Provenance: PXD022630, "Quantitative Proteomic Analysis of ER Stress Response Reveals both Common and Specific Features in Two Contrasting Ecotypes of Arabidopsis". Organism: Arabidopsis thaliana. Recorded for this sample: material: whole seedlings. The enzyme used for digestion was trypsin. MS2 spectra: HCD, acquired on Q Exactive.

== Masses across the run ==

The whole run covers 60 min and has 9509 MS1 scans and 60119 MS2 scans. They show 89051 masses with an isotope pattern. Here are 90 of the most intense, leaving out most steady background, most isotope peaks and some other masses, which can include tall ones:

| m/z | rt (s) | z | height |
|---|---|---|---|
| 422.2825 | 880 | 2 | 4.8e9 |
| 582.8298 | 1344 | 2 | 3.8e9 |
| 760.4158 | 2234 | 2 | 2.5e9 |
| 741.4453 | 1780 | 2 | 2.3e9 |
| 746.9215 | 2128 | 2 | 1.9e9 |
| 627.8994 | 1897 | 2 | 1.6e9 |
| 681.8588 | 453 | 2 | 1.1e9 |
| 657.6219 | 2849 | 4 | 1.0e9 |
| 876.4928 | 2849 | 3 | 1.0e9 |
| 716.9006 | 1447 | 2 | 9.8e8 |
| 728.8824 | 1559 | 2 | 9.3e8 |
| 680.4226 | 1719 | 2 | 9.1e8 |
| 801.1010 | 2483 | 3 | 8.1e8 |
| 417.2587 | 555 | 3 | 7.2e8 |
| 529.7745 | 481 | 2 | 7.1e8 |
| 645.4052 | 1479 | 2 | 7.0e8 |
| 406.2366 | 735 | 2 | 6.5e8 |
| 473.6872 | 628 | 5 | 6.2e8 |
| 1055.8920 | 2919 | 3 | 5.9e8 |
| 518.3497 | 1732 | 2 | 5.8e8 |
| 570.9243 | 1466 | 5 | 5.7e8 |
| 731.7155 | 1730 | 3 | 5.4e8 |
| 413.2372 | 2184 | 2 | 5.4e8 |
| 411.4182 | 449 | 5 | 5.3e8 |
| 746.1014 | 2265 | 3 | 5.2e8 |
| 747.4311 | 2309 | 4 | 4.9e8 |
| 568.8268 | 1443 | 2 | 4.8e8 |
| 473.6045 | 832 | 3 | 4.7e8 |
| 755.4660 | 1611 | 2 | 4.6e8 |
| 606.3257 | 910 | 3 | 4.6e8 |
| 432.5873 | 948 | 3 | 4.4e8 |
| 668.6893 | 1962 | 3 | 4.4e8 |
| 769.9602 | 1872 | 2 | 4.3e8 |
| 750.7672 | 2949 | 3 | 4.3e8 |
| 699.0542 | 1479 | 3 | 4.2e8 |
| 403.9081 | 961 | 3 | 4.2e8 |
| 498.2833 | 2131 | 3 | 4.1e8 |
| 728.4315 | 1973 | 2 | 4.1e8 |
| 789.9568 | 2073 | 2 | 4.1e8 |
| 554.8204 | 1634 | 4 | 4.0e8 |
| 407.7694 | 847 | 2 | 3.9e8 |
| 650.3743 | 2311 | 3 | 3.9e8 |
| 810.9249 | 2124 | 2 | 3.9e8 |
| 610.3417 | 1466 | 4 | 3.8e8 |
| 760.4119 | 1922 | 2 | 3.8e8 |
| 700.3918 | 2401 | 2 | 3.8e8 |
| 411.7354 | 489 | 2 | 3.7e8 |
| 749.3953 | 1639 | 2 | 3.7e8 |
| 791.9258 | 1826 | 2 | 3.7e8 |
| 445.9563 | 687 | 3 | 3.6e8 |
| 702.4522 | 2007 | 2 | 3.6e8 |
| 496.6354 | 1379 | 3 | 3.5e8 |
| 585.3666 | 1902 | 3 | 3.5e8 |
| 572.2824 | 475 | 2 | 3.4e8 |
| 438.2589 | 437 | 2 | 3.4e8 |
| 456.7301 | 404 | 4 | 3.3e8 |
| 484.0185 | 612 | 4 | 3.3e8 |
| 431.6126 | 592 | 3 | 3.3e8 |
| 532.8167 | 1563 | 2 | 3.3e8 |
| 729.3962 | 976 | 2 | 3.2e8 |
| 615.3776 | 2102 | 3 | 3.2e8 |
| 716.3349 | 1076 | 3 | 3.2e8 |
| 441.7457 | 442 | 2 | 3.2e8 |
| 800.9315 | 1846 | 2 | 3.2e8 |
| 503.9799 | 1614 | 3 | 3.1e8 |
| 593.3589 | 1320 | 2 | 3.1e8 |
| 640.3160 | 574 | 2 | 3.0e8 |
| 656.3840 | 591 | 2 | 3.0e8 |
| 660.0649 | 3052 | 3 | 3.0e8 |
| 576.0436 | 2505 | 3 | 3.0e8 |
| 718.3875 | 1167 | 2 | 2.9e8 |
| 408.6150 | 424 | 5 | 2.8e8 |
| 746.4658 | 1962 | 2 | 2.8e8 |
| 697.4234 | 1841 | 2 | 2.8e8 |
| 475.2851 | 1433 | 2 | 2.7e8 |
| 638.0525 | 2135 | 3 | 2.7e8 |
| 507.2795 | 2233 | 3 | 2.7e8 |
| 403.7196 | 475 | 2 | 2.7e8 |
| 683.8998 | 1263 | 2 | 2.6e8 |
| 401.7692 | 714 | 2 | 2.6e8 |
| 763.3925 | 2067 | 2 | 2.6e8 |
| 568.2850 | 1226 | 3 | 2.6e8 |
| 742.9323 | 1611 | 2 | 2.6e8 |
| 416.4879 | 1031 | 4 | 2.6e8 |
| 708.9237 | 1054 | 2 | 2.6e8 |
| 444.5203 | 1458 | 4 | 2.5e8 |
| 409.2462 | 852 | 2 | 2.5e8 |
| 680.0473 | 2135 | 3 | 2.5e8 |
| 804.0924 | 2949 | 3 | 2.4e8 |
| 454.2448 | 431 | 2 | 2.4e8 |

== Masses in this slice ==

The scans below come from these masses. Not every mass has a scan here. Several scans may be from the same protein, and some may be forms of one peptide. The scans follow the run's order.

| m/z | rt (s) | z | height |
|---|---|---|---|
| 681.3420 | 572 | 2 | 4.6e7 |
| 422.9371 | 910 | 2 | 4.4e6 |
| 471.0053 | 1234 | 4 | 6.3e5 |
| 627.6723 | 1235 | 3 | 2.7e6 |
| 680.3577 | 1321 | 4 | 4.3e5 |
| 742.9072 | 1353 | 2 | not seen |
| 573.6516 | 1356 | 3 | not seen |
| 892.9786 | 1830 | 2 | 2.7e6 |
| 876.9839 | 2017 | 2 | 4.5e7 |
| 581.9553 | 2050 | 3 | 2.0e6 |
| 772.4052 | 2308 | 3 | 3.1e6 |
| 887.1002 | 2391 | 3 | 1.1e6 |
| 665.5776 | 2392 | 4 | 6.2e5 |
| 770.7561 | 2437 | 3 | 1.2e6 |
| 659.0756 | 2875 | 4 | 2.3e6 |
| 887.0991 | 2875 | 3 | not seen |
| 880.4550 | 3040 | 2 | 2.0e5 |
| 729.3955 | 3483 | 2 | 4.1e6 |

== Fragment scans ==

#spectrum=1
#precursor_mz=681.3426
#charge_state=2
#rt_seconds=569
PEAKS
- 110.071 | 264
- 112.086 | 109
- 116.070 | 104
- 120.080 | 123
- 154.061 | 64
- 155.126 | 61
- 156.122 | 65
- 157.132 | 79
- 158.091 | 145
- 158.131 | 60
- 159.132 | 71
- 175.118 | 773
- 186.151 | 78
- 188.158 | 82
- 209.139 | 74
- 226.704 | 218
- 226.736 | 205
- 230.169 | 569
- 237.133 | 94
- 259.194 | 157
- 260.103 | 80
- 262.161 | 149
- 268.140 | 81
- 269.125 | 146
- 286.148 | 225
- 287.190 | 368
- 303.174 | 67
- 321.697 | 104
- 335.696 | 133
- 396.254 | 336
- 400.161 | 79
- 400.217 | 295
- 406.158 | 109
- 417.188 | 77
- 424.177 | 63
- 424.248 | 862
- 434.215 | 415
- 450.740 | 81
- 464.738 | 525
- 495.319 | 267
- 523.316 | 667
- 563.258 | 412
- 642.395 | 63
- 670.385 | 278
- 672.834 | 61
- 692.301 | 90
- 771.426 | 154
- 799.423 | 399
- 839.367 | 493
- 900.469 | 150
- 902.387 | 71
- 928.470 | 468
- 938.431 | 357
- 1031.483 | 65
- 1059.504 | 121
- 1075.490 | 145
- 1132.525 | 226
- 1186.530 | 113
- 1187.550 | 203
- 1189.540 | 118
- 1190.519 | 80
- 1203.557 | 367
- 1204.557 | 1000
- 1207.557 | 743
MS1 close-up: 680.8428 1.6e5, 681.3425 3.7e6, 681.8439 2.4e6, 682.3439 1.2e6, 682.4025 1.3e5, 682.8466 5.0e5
Hits:
1. [+229.1629]-GHVFEEMQR [very high, 99%]
From: Elongation factor 2 (LOS1, Q9ASR1)
Matched peaks:
imm. H 110.07
imm. R-NH3 112.09
imm. F 120.08
y1-NH3 158.09
y1 175.12
internal-HV-CO 209.14
whole tag 230.17
internal-HV 237.13
a1 259.19
internal-MQ 260.10
y2-NH3 286.15
b1 287.19
y2 303.17
b4(2+) 335.70
a2 396.25
b5(2+) 400.22
internal-FEE 406.16
y3-NH3 417.19
b2 424.25
y3 434.22
b6(2+) 464.74
a3 495.32
b3 523.32
y4 563.26
a4 642.40
b4 670.39
precursor-NH3(2+) 672.83
y5 692.30
a5 771.43
b5 799.42
y6 839.37
a6 900.47
b6 928.47
y7 938.43
b7 1059.50
y8 1075.49

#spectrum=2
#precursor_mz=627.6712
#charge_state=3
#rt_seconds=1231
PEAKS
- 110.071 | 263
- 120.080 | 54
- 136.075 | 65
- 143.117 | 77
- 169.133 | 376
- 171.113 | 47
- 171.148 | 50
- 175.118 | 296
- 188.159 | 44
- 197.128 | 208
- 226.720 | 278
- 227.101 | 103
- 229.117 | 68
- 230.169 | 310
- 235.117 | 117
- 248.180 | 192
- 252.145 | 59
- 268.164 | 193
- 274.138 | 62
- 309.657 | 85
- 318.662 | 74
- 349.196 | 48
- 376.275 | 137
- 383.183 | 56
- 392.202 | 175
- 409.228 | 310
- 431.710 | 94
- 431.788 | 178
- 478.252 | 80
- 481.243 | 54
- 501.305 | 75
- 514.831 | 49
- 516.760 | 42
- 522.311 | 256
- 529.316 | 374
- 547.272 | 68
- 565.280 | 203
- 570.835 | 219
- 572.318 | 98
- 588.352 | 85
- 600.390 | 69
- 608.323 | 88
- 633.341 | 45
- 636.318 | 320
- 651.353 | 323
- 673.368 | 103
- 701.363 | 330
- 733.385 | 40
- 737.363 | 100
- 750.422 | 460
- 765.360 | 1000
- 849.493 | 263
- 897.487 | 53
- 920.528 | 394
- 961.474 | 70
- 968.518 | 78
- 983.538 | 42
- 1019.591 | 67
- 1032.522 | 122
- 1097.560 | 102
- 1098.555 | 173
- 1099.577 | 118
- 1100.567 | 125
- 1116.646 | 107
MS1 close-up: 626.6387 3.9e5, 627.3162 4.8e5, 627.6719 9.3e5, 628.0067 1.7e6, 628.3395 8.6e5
Hits:
1. [+229.1629]-TM[+15.9949]SAEPVAVVELPHR [very high, 99%]
From: Carotenoid 9,10(9',10')-cleavage dioxygenase 1 (CCD1, O65572)
Matched peaks:
imm. H 110.07
internal-VA-CO 143.12
internal-PV-CO 169.13
internal-VA 171.11
y1 175.12
internal-PV 197.13
internal-EP 227.10
internal-VE 229.12
whole tag 230.17
internal-PH 235.12
internal-PVA 268.16
y3-NH3 392.20
y3 409.23
b2 478.25
y4 522.31
b3-H2O 547.27
b3 565.28
b4-CH4SO 572.32
a4 608.32
y5-H2O 633.34
b4 636.32
y5 651.35
b5-CH4SO 701.36
a5 737.36
y6 750.42
b5 765.36
y7 849.49
b7-CH4SO 897.49
y8 920.53
b7 961.47
b8-CH4SO 968.52
y9 1019.59
b8 1032.52
y10 1116.65

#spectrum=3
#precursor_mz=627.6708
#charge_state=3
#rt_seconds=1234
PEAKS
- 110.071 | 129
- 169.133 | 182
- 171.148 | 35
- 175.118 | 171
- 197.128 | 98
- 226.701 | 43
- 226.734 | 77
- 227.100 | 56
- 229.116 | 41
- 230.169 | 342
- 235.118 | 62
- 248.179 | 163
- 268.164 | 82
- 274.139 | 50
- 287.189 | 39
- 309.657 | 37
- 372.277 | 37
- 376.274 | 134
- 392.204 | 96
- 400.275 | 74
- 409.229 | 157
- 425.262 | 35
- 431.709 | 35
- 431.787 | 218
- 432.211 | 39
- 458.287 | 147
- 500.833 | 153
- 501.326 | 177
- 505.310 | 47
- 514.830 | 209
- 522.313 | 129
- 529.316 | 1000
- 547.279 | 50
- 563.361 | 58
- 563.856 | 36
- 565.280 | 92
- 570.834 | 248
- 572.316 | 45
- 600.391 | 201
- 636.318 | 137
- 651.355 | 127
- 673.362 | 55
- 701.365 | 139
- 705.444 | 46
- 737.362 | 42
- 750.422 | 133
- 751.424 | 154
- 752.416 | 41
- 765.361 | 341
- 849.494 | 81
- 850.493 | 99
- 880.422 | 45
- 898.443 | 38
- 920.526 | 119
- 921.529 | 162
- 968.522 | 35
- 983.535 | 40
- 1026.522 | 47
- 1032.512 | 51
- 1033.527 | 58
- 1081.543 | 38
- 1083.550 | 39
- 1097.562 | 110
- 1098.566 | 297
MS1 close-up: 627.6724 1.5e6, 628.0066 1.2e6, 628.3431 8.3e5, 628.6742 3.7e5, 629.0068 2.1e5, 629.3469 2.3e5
The same precursor as scan 2 and at about the same time. Shared peaks include scan 2's b8, y1, y3, y4, y5, y6, y7 and y8.
Hits:
1. [+229.1629]-TM[+15.9949]SAEPVAVVELPHR [very high, 99%]
From: Carotenoid 9,10(9',10')-cleavage dioxygenase 1 (CCD1, O65572)
Matched peaks:
imm. H 110.07
y1 175.12
whole tag 230.17
internal-PVA 268.16
y3-NH3 392.20
y3 409.23
y4 522.31
b3 565.28
b4-CH4SO 572.32
b4 636.32
y5 651.36
b5-CH4SO 701.37
a5 737.36
y6 750.42
b5 765.36
y7 849.49
y8 920.53
b8-CH4SO 968.52
b8 1032.51
b8 iso1 1033.53

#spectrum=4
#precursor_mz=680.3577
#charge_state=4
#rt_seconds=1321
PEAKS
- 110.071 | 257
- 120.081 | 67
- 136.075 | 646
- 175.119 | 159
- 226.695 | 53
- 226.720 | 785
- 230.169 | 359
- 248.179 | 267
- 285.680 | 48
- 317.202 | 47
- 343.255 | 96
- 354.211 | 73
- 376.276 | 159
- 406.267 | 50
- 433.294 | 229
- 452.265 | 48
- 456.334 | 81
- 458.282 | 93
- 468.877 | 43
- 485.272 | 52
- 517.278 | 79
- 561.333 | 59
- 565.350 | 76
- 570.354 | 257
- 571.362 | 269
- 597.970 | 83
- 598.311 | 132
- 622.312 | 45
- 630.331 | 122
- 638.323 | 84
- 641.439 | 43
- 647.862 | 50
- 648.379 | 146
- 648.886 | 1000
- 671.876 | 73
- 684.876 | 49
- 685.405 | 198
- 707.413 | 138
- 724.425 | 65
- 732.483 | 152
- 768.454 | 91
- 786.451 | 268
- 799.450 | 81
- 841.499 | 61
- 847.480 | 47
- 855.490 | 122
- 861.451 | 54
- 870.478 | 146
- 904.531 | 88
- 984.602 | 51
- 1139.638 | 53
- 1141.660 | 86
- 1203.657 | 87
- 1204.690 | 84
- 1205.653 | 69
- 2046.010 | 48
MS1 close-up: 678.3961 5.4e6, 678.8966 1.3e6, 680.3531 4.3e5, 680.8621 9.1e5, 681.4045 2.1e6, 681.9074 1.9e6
Hits:
1. [+229.1629]-ILDNTYGN[+0.9840]GTANTALVYHHGK[+229.1629] [high, 90%]
From: Carotenoid 9,10(9',10')-cleavage dioxygenase 1 (CCD1, O65572)
Matched peaks:
imm. H 110.07
imm. Y 136.08
whole tag 230.17
y3(2+) 285.68
b1 343.26
y4(2+) 354.21
y1 376.28
y2 433.29
b2 456.33
y6(2+) 485.27
y3 570.35
b3 571.36
y10(2+) 684.88
b4 685.41
y4 707.41
b5-H2O 768.45
b5 786.45
y13(2+) 799.45
y5 870.48

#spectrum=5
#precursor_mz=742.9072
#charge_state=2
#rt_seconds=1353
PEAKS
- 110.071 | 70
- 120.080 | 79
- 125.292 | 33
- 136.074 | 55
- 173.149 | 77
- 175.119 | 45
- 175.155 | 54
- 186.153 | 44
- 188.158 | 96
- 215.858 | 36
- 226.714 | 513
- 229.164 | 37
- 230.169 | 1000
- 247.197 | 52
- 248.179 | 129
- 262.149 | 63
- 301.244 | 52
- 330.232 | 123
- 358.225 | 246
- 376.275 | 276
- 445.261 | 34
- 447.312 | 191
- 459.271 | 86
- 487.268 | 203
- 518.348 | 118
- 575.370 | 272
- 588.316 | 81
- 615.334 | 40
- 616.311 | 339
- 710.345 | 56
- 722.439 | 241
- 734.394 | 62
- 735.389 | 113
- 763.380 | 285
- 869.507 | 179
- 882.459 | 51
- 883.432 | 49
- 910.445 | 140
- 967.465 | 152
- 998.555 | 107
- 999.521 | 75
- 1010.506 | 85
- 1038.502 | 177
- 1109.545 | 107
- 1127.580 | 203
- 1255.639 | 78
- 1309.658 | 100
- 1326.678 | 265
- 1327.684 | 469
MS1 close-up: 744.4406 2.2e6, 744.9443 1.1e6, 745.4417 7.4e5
Hits:
1. [+229.1629]-QEEFFGAAK[+229.1629] [very high, 99%]
From: Carotenoid 9,10(9',10')-cleavage dioxygenase 1 (CCD1, O65572)
Matched peaks:
imm. F 120.08
whole tag 230.17
a1 330.23
b1 358.23
y1 376.28
y2 447.31
a2 459.27
b2 487.27
y3 518.35
y4 575.37
a3 588.32
b3 616.31
y5 722.44
precursor-NH3(2+) 734.39
a4 735.39
b4 763.38
y6 869.51
a5 882.46
b5 910.45
b6 967.47
y7 998.56
a7 1010.51
b7 1038.50
b8 1109.55
y8 1127.58

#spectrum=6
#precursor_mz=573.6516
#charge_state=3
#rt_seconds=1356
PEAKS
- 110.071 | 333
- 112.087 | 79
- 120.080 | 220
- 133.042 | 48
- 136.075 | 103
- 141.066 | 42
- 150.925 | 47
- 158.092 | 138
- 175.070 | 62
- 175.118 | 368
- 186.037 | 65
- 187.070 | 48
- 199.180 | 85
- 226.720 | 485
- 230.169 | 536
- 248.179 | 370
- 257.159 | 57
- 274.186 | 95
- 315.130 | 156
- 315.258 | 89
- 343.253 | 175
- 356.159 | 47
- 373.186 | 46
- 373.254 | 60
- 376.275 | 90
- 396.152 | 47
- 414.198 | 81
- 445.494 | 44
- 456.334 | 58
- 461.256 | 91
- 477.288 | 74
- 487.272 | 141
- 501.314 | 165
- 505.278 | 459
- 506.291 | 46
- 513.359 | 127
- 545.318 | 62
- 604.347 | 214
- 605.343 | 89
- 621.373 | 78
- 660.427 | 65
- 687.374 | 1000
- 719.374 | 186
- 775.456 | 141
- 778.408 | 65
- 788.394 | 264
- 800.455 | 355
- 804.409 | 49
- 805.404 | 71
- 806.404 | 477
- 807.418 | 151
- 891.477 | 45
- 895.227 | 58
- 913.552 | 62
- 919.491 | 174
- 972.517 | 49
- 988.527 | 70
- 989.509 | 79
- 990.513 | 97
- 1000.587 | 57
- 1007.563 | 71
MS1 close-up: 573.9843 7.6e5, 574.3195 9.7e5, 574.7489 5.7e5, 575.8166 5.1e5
Hits:
1. [+229.1629]-SSTVN[+0.9840]SLIGEQVVR [very high, 99%]
From: Translocase of chloroplast 33, chloroplastic (TOC33, O23680)
Matched peaks:
imm. R-NH3 112.09
y1-NH3 158.09
y1 175.12
internal-GE 187.07
whole tag 230.17
y2-NH3 257.16
y2 274.19
internal-GEQ 315.13
y3 373.25
internal-GEQV 414.20
a3 477.29
b3-H2O 487.27
y4 501.31
b3 505.28
b4 604.35
b4 iso1 605.34
y6 687.37
b5 719.37
a6 778.41
b6-H2O 788.39
y7 800.46
b6 806.40
b6 iso1 807.42
y8 913.55
b7 919.49

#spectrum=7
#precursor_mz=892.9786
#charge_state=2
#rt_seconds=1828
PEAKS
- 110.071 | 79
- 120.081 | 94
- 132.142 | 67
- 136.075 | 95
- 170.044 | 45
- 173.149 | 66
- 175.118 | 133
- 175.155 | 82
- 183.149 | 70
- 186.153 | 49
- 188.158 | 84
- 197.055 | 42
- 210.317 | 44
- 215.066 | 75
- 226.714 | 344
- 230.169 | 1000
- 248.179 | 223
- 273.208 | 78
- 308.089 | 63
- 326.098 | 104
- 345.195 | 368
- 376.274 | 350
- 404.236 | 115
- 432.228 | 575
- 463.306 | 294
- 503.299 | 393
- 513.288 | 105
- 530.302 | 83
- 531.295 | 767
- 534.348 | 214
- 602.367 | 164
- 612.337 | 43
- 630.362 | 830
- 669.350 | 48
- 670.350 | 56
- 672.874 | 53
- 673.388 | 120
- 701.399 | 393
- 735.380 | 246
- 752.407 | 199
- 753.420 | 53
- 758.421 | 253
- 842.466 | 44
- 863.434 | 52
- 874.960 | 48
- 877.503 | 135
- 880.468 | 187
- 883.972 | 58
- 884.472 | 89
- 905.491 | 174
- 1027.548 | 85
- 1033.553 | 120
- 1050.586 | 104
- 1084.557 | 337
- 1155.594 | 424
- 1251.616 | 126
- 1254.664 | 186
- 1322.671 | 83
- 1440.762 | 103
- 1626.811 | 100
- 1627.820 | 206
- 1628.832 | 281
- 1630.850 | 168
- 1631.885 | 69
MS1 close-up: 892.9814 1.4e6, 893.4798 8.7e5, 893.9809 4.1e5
Hits:
1. [+229.1629]-DSVVAGFQW[+31.9898]ASK[+229.1629] [high, 90%]
From: Elongation factor 2 (LOS1, Q9ASR1)
Matched peaks:
imm. F 120.08
whole tag 230.17
b1 345.20
y1 376.27
a2 404.24
b2 432.23
y2 463.31
a3 503.30
b3-H2O 513.29
b3 531.30
y3 534.35
a4 602.37
b4 630.36
b5 701.40
y4-NH3 735.38
y4 752.41
y4 iso1 753.42
b6 758.42
a7 877.50
y5 880.47
precursor-H2O(2+) 883.97
precursor-NH3(2+) 884.47
b7 905.49
b8 1033.55
y7 1084.56
y8 1155.59
b9 1251.62
y9 1254.66
y11 1440.76

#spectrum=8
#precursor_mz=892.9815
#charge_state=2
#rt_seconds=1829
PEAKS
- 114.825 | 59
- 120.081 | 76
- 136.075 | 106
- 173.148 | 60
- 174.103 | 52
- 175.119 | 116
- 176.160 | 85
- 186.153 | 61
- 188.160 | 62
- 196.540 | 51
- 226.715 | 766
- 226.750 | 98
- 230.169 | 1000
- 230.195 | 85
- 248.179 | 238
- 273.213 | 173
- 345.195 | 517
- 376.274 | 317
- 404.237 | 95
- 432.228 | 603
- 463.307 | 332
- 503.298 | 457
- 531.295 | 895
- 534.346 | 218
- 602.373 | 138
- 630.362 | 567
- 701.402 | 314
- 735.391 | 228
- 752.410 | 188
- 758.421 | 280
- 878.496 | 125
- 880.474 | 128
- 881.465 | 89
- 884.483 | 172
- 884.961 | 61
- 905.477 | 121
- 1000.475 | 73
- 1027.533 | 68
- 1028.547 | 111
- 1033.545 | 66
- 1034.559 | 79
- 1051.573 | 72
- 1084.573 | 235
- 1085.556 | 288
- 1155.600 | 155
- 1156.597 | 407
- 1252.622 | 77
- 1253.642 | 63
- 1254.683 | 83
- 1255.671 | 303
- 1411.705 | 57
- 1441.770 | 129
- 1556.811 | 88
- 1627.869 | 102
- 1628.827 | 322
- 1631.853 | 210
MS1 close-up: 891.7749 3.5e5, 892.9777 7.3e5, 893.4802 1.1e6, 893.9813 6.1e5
Same precursor as scan 7 and at about the same time. Shared peaks include scan 7's y1, y2, y3, y4, y5, y7, y8 and y9.
Hits:
1. [+229.1629]-DSVVAGFQW[+31.9898]ASK[+229.1629] [high, 90%]
From: Elongation factor 2 (LOS1, Q9ASR1)
Matched peaks:
imm. F 120.08
whole tag 230.17
b1 345.20
y1 376.27
a2 404.24
b2 432.23
y2 463.31
a3 503.30
b3 531.30
y3 534.35
a4 602.37
b4 630.36
b5 701.40
y4-NH3 735.39
y4 752.41
b6 758.42
y5 880.47
y5 iso1 881.47
precursor-NH3(2+) 884.48
b7 905.48
y6 1027.53
b8 1033.55
b8 iso1 1034.56
y7 1084.57
y8 1155.60
y9 1254.68

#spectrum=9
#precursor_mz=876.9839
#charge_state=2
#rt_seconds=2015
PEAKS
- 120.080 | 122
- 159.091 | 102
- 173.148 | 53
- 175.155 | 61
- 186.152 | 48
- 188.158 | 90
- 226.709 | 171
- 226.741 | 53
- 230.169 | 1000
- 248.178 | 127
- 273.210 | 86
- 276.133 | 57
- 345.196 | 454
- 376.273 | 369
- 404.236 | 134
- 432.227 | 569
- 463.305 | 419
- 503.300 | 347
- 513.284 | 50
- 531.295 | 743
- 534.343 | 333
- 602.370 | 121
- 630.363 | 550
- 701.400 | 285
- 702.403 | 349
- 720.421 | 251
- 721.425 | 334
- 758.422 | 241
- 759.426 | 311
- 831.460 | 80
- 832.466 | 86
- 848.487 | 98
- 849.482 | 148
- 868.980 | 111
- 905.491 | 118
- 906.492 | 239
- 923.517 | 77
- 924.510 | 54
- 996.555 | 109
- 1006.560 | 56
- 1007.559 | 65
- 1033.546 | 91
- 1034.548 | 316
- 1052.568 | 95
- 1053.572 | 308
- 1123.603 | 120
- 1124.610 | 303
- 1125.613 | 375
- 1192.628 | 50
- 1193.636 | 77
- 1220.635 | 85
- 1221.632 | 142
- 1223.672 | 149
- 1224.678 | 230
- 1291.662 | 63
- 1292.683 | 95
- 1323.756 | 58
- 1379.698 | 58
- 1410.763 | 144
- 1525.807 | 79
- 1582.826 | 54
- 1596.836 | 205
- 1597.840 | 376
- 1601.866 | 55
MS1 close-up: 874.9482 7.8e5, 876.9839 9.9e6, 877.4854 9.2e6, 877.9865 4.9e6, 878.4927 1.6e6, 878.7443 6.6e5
Compared with scan 7, this peptide measures about 31.99 Da lighter. Shared peaks include scan 7's b4, b5, b6, b7, b8, y1, y2 and y3. Shifted by that mass: that scan's y4 to 720.42, y7 to 1052.57, y8 to 1123.60.
Hits:
1. [+229.1629]-DSVVAGFQWASK[+229.1629] [very high, 99%]
From: Elongation factor 2 (LOS1, Q9ASR1)
Matched peaks:
imm. F 120.08
imm. W 159.09
whole tag 230.17
internal-FQ 276.13
b1 345.20
y1 376.27
a2 404.24
b2 432.23
y2 463.31
a3 503.30
b3-H2O 513.28
b3 531.30
y3 534.34
a4 602.37
b4 630.36
b5 701.40
y4-H2O 702.40
y4 720.42
b6 758.42
y5-NH3 831.46
y5-NH3 iso1 832.47
b7 905.49
b8 1033.55
y7-H2O 1034.55
y7 1052.57
y8 1123.60

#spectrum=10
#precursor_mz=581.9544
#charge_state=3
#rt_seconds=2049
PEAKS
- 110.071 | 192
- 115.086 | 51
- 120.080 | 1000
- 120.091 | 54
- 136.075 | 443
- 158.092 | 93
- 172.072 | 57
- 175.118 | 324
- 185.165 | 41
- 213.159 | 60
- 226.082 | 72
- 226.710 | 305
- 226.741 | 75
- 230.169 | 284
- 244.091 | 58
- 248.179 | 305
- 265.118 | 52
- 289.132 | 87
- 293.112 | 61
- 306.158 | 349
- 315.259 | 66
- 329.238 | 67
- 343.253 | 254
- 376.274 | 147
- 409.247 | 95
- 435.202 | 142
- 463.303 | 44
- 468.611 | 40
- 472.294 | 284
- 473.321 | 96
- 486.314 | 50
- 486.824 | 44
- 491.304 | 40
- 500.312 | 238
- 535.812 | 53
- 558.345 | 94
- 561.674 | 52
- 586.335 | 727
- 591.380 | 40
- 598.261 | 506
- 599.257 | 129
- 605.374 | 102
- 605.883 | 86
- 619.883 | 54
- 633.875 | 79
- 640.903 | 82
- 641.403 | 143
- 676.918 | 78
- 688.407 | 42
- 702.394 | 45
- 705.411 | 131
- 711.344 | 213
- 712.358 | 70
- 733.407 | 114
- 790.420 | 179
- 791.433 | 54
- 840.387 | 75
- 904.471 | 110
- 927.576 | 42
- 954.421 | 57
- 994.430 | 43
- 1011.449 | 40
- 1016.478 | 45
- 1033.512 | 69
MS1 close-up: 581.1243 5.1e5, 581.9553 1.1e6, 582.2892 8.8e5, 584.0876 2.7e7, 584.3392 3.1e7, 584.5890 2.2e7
Hits:
1. [+229.1629]-LENFGNELYEMR [very high, 99%]
From: Carotenoid 9,10(9',10')-cleavage dioxygenase 1 (CCD1, O65572)
Matched peaks:
imm. F 120.08
imm. Y 136.08
y1-NH3 158.09
internal-GN 172.07
y1 175.12
internal-EN-H2O 226.08
whole tag 230.17
internal-EN 244.09
internal-YE-CO 265.12
y2-NH3 289.13
internal-YE 293.11
y2 306.16
a1 315.26
b1 343.25
y3 435.20
b2 472.29
a3 558.35
b3 586.34
y4 598.26
y4 iso1 599.26
a4 705.41
y5 711.34
y5 iso1 712.36
b4 733.41
b5 790.42
b5 iso1 791.43
y6 840.39
b6 904.47
y7 954.42
y8-NH3 994.43
y8 1011.45
b7-NH3 1016.48
b7 1033.51

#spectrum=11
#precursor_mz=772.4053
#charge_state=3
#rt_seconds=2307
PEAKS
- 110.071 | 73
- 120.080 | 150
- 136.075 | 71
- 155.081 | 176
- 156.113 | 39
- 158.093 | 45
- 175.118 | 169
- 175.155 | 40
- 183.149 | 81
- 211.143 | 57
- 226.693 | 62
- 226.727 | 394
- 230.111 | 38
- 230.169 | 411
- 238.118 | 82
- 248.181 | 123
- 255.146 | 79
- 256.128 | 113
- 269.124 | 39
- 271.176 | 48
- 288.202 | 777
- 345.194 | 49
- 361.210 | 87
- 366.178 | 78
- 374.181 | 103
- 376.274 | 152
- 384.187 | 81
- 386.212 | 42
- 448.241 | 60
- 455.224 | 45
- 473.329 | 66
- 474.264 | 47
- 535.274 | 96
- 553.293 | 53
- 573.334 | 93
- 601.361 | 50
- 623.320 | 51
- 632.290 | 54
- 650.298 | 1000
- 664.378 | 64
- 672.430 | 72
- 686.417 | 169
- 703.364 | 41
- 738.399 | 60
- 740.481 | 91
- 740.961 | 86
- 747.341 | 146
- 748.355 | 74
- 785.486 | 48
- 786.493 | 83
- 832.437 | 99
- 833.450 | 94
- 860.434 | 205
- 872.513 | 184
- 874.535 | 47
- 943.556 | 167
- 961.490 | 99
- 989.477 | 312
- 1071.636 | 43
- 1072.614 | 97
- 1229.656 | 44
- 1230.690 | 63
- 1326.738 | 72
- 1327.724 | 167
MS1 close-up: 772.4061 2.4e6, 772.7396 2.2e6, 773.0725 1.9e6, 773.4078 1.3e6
Hits:
1. [+229.1629]-MSSDPLEPGTQASVLVADIR [very high, 99%]
From: Elongation factor 2 (LOS1, Q9ASR1)
Matched peaks:
internal-PG 155.08
y1-NH3 158.09
y1 175.12
internal-PL-CO 183.15
internal-PL 211.14
internal-TQ 230.11
whole tag 230.17
internal-PGT-H2O 238.12
internal-PGT 256.13
y2-NH3 271.18
y2 288.20
b1 361.21
internal-PGTQ 384.19
b2 448.24
internal-PGTQA 455.22
y4 474.26
b3 535.27
y5 573.33
y18(3+) 623.32
b4-H2O 632.29
b4 650.30
y6 686.42
b5 747.34
b5 iso1 748.36
y7 785.49
a6 832.44
y16(2+) 833.45
b6 860.43
y8 872.51
y9 943.56
a7 961.49
b7 989.48
y13 1326.74

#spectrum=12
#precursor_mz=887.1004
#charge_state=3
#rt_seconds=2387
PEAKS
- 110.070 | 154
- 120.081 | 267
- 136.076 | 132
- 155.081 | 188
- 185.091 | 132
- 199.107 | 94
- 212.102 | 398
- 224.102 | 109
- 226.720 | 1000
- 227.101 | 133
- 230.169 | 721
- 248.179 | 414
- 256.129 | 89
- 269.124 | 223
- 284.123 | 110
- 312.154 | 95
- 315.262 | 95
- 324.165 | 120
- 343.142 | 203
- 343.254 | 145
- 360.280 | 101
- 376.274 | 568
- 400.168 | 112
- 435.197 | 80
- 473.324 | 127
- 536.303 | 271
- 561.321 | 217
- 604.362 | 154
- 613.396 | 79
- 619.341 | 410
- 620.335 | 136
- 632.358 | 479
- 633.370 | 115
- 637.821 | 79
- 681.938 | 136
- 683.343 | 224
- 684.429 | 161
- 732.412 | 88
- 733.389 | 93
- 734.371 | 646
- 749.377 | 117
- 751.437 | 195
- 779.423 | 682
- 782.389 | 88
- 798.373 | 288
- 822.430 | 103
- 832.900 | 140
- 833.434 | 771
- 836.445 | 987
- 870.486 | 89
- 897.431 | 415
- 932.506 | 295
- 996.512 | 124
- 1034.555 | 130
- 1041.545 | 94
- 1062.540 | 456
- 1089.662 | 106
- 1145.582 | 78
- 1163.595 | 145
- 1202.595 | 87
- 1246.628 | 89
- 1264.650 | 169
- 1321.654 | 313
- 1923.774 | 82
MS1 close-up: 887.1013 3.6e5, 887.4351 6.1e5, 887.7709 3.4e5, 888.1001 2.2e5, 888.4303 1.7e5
Hits:
1. [+229.1629]-IW[+31.9898]AFGPETTGPNMVVDM[+15.9949]C[+57.0215]K[+229.1629] [high, 90%]
From: Elongation factor 2 (LOS1, Q9ASR1)
Matched peaks:
imm. F 120.08
internal-GP 155.08
internal-PE-CO 199.11
internal-PN 212.10
internal-PE 227.10
whole tag 230.17
internal-TGP 256.13
internal-GPN 269.12
internal-GPE 284.12
a1 315.26
internal-PNM 343.14
b1 343.25
y1 376.27
internal-GPNM 400.17
y2 536.30
b2 561.32
a3 604.36
y3-CH4SO 619.34
y3-CH4SO iso1 620.34
b3 632.36
b3 iso1 633.37
y3 683.34
y4-CH4SO 734.37
a4 751.44
b4 779.42
y4 798.37
y5-CH4SO 833.43
b5 836.45
y5 897.43
y6-CH4SO 932.51
y6 996.51
a7 1034.56
b7 1062.54
b8-H2O 1145.58
b8 1163.60
b9-H2O 1246.63
b9 1264.65
b10 1321.65

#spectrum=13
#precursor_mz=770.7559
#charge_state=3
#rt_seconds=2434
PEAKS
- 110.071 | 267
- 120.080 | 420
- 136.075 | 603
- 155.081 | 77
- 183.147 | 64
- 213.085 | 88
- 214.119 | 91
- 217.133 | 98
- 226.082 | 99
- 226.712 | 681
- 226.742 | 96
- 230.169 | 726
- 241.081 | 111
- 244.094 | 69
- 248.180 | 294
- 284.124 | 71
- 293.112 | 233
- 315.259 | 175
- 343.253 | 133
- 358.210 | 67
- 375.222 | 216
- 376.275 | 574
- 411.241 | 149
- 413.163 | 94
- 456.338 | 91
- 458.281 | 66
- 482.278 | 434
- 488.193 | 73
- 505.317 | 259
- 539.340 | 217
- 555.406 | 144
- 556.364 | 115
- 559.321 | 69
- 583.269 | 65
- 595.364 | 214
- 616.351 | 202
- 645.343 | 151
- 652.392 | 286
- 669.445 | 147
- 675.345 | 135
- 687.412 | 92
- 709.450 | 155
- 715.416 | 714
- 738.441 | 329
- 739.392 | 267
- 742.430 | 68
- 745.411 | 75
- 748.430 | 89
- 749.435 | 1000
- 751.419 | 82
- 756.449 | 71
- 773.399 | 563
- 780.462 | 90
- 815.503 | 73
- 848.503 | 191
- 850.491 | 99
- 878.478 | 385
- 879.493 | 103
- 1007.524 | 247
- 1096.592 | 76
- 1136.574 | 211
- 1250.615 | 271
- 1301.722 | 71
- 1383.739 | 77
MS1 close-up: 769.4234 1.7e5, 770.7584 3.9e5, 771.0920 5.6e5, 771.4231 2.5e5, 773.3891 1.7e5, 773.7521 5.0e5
Hits:
1. [+229.1629]-ISEGVYEENVIVPFEK[+229.1629] [very high, 99%]
From: Probable pectinesterase/pectinesterase inhibitor 51 (PME51, Q9LXD9)
Matched peaks:
imm. F 120.08
imm. Y 136.08
internal-NV 214.12
internal-EN-H2O 226.08
whole tag 230.17
internal-EN 244.09
internal-YE 293.11
a1 315.26
b1 343.25
y4(2+) 375.22
y1 376.28
y2 505.32
b3 559.32
b4 616.35
y3 652.39
a5 687.41
b5 715.42
y4 749.44
y5 848.50
a6 850.49
b6 878.48
b6 iso1 879.49
b7 1007.52
b8 1136.57
b9 1250.62

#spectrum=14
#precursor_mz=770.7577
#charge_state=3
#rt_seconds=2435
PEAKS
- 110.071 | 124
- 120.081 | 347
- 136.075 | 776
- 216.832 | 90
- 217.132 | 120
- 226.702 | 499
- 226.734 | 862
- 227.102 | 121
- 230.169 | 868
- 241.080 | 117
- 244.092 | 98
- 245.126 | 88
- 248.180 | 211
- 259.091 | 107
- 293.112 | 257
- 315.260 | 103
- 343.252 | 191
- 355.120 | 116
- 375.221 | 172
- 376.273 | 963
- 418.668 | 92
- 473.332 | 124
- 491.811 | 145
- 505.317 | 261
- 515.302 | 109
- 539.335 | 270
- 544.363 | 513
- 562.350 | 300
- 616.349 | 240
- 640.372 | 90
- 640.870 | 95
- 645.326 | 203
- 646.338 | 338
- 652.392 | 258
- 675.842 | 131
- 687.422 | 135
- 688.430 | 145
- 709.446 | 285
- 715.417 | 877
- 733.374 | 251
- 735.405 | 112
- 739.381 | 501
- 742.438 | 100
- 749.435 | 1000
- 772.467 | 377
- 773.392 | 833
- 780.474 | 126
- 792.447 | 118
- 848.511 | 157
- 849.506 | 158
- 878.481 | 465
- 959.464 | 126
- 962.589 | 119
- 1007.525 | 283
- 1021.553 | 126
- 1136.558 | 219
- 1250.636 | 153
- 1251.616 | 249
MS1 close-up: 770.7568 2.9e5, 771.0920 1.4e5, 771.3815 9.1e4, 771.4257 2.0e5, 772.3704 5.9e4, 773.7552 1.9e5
The same precursor as scan 13 and at about the same time. Recurring here: scan 13's b8, b9, y1, y2, y3, y4, y4(2+) and y5.
Hits:
1. [+229.1629]-ISEGVYEENVIVPFEK[+229.1629] [very high, 99%]
From: Probable pectinesterase/pectinesterase inhibitor 51 (PME51, Q9LXD9)
Matched peaks:
imm. F 120.08
imm. Y 136.08
whole tag 230.17
a1 315.26
b1 343.25
y4(2+) 375.22
y1 376.27
y2 505.32
b4 616.35
y3 652.39
a5 687.42
b5 715.42
y4 749.44
y5 848.51
y5 iso1 849.51
b6 878.48
b7 1007.53
b8 1136.56
b9 1250.64

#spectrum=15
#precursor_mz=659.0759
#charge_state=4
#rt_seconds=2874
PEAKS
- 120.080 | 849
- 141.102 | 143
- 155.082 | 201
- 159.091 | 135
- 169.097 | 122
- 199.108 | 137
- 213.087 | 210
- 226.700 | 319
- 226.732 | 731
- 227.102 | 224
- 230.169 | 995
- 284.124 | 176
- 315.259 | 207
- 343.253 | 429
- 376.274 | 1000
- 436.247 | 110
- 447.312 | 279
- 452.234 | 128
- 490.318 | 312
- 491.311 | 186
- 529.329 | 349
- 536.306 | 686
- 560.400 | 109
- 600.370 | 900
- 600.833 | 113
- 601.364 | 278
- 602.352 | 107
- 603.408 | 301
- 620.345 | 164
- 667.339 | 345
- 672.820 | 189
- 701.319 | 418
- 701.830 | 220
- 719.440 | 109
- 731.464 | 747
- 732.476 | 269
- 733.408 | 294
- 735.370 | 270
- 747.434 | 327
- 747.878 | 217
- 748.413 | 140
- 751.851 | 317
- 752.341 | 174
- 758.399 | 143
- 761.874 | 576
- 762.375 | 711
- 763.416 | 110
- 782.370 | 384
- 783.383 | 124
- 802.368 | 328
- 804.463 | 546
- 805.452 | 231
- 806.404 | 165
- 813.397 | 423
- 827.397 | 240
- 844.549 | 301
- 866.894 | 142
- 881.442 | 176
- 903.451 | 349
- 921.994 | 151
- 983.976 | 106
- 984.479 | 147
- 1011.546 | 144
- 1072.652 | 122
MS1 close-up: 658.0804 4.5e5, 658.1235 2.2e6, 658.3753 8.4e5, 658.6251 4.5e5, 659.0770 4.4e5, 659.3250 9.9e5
Hits: no peptide assigned

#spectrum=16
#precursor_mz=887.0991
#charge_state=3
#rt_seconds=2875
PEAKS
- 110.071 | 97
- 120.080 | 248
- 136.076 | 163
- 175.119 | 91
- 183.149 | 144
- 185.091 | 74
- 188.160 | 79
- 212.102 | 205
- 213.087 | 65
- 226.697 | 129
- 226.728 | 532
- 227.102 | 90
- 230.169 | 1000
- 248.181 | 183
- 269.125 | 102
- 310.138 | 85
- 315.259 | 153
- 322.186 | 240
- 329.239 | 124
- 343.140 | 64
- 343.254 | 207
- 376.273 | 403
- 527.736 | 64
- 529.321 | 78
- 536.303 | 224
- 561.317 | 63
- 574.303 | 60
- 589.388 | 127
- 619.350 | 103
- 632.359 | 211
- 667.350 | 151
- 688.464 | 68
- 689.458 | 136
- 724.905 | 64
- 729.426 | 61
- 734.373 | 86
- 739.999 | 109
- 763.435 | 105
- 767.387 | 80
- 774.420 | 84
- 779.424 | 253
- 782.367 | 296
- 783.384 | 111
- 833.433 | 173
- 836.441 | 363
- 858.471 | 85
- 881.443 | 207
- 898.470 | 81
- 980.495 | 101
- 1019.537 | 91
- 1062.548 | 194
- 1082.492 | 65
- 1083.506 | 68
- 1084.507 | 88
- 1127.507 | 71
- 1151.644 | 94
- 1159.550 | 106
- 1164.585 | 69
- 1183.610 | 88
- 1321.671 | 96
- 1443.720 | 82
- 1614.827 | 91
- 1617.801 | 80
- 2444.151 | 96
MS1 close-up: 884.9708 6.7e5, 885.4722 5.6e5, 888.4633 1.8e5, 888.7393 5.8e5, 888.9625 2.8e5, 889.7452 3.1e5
The same precursor as scan 12, but 8 min later. A modification may sit on another residue here, which would move the fragments between the two sites. Shared peaks include scan 12's b2, b3, b4, b5, b7, b10, y1 and y2.
Hits:
1. [+229.1629]-IW[+31.9898]AFGPETTGPNM[+15.9949]VVDMC[+57.0215]K[+229.1629] [high, 90%]
From: Elongation factor 2 (LOS1, Q9ASR1)
Matched peaks:
imm. F 120.08
whole tag 230.17
internal-GPN 269.13
a1 315.26
b1 343.25
y1 376.27
y2 536.30
b2 561.32
b3 632.36
y3 667.35
b4 779.42
y4 782.37
y4 iso1 783.38
b5 836.44
y5 881.44
y6 980.50
b7 1062.55
y7 1127.51
b10 1321.67

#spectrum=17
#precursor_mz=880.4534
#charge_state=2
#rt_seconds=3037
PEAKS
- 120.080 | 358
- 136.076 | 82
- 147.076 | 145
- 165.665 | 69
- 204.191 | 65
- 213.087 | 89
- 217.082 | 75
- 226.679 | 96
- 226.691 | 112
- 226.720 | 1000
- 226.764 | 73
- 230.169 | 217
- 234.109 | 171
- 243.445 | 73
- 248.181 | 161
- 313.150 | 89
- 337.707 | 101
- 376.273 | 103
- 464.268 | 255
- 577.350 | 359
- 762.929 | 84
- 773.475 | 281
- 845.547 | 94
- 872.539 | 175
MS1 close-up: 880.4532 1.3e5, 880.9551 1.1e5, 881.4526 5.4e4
Hits:
1. [+229.1629]-AYLPVVESFGFSSQ [high, 90%]
From: Elongation factor 2 (LOS1, Q9ASR1)
Matched peaks:
imm. F 120.08
imm. Y 136.08
y1 147.08
y2-NH3 217.08
whole tag 230.17
y2 234.11
b2 464.27
b3 577.35
b5 773.48
b6 872.54

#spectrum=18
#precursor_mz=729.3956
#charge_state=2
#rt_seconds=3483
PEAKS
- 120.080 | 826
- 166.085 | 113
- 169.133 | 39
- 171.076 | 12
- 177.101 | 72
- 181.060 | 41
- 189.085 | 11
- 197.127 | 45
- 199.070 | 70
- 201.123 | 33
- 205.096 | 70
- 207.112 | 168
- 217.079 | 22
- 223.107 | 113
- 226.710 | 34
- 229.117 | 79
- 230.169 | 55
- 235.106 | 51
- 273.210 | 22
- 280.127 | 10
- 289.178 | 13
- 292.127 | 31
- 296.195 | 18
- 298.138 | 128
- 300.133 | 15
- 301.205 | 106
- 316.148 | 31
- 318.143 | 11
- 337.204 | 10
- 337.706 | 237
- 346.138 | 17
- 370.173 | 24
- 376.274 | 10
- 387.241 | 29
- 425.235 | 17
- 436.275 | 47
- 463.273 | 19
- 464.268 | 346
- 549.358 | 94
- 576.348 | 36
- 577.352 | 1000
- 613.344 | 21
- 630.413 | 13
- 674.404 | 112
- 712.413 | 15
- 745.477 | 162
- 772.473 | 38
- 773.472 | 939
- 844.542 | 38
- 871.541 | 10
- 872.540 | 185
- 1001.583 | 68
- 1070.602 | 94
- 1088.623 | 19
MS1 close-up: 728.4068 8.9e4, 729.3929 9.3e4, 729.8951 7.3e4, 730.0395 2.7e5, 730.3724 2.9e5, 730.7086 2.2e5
Relative to scan 17, this peptide measures about 302.12 Da lighter. Recurring here: scan 17's b2, b3, b5 and b6.
Hits:
1. [+229.1629]-AYLPVVESFGF [very high, 99%]
From: Elongation factor 2 (LOS1, Q9ASR1)
Matched peaks:
imm. F 120.08
y1 166.09
internal-PV-CO 169.13
internal-ES-CO 189.09
internal-PV 197.13
internal-ES-H2O 199.07
internal-VE-CO 201.12
y2-H2O 205.10
internal-SF-CO 207.11
internal-ES 217.08
y2 223.11
internal-VE 229.12
whole tag 230.17
internal-SF 235.11
a1 273.21
internal-SFG 292.13
internal-PVV 296.20
internal-VES-H2O 298.14
b1 301.21
internal-VES 316.15
y3 370.17
internal-PVVE 425.24
a2 436.28
b2 464.27
a3 549.36
b3 577.35
b4 674.40
a5 745.48
b5 773.47
a6 844.54
b6 872.54
b7 1001.58
b8-H2O 1070.60
b8 1088.62

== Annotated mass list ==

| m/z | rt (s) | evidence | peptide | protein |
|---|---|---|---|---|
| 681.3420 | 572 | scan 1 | [+229.1629]-GHVFEEMQR | LOS1 |
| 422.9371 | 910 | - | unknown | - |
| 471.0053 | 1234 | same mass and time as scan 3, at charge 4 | [+229.1629]-TM[+15.9949]SAEPVAVVELPHR | CCD1 |
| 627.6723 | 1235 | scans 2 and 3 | [+229.1629]-TM[+15.9949]SAEPVAVVELPHR | CCD1 |
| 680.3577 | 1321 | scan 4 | [+229.1629]-ILDNTYGN[+0.9840]GTANTALVYHHGK[+229.1629] | CCD1 |
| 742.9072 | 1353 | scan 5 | [+229.1629]-QEEFFGAAK[+229.1629] | CCD1 |
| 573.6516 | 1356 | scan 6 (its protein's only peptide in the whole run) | [+229.1629]-SSTVN[+0.9840]SLIGEQVVR | TOC33 (rests on one peptide) |
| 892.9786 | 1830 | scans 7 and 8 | [+229.1629]-DSVVAGFQW[+31.9898]ASK[+229.1629] | LOS1 |
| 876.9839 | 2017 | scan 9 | [+229.1629]-DSVVAGFQWASK[+229.1629] | LOS1 |
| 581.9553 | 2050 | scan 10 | [+229.1629]-LENFGNELYEMR | CCD1 |
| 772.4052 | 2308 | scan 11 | [+229.1629]-MSSDPLEPGTQASVLVADIR | LOS1 |
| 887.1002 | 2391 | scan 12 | [+229.1629]-IW[+31.9898]AFGPETTGPNMVVDM[+15.9949]C[+57.0215]K[+229.1629] | LOS1 |
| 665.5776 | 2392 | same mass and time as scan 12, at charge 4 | [+229.1629]-IW[+31.9898]AFGPETTGPNMVVDM[+15.9949]C[+57.0215]K[+229.1629] | LOS1 |
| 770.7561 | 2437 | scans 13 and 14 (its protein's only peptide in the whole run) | [+229.1629]-ISEGVYEENVIVPFEK[+229.1629] | PME51 (rests on one peptide) |
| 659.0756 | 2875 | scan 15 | unknown | - |
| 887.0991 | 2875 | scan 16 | [+229.1629]-IW[+31.9898]AFGPETTGPNM[+15.9949]VVDMC[+57.0215]K[+229.1629] | LOS1 |
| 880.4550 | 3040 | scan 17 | [+229.1629]-AYLPVVESFGFSSQ | LOS1 |
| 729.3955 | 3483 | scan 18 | [+229.1629]-AYLPVVESFGF | LOS1 |

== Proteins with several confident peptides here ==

- Scans 1, 7, 8, 9, 11, 12, 16, 17 and 18: 6 peptides of Elongation factor 2 (LOS1, Q9ASR1). These scans cover residues 634-652, 662-673, 753-761, 771-784 and 805-824 of its 843 residues.
- Scans 2, 3, 4, 5 and 10: 4 peptides of Carotenoid 9,10(9',10')-cleavage dioxygenase 1 (CCD1, O65572). These scans cover residues 127-135, 162-182, 370-381 and 503-517 of its 538 residues.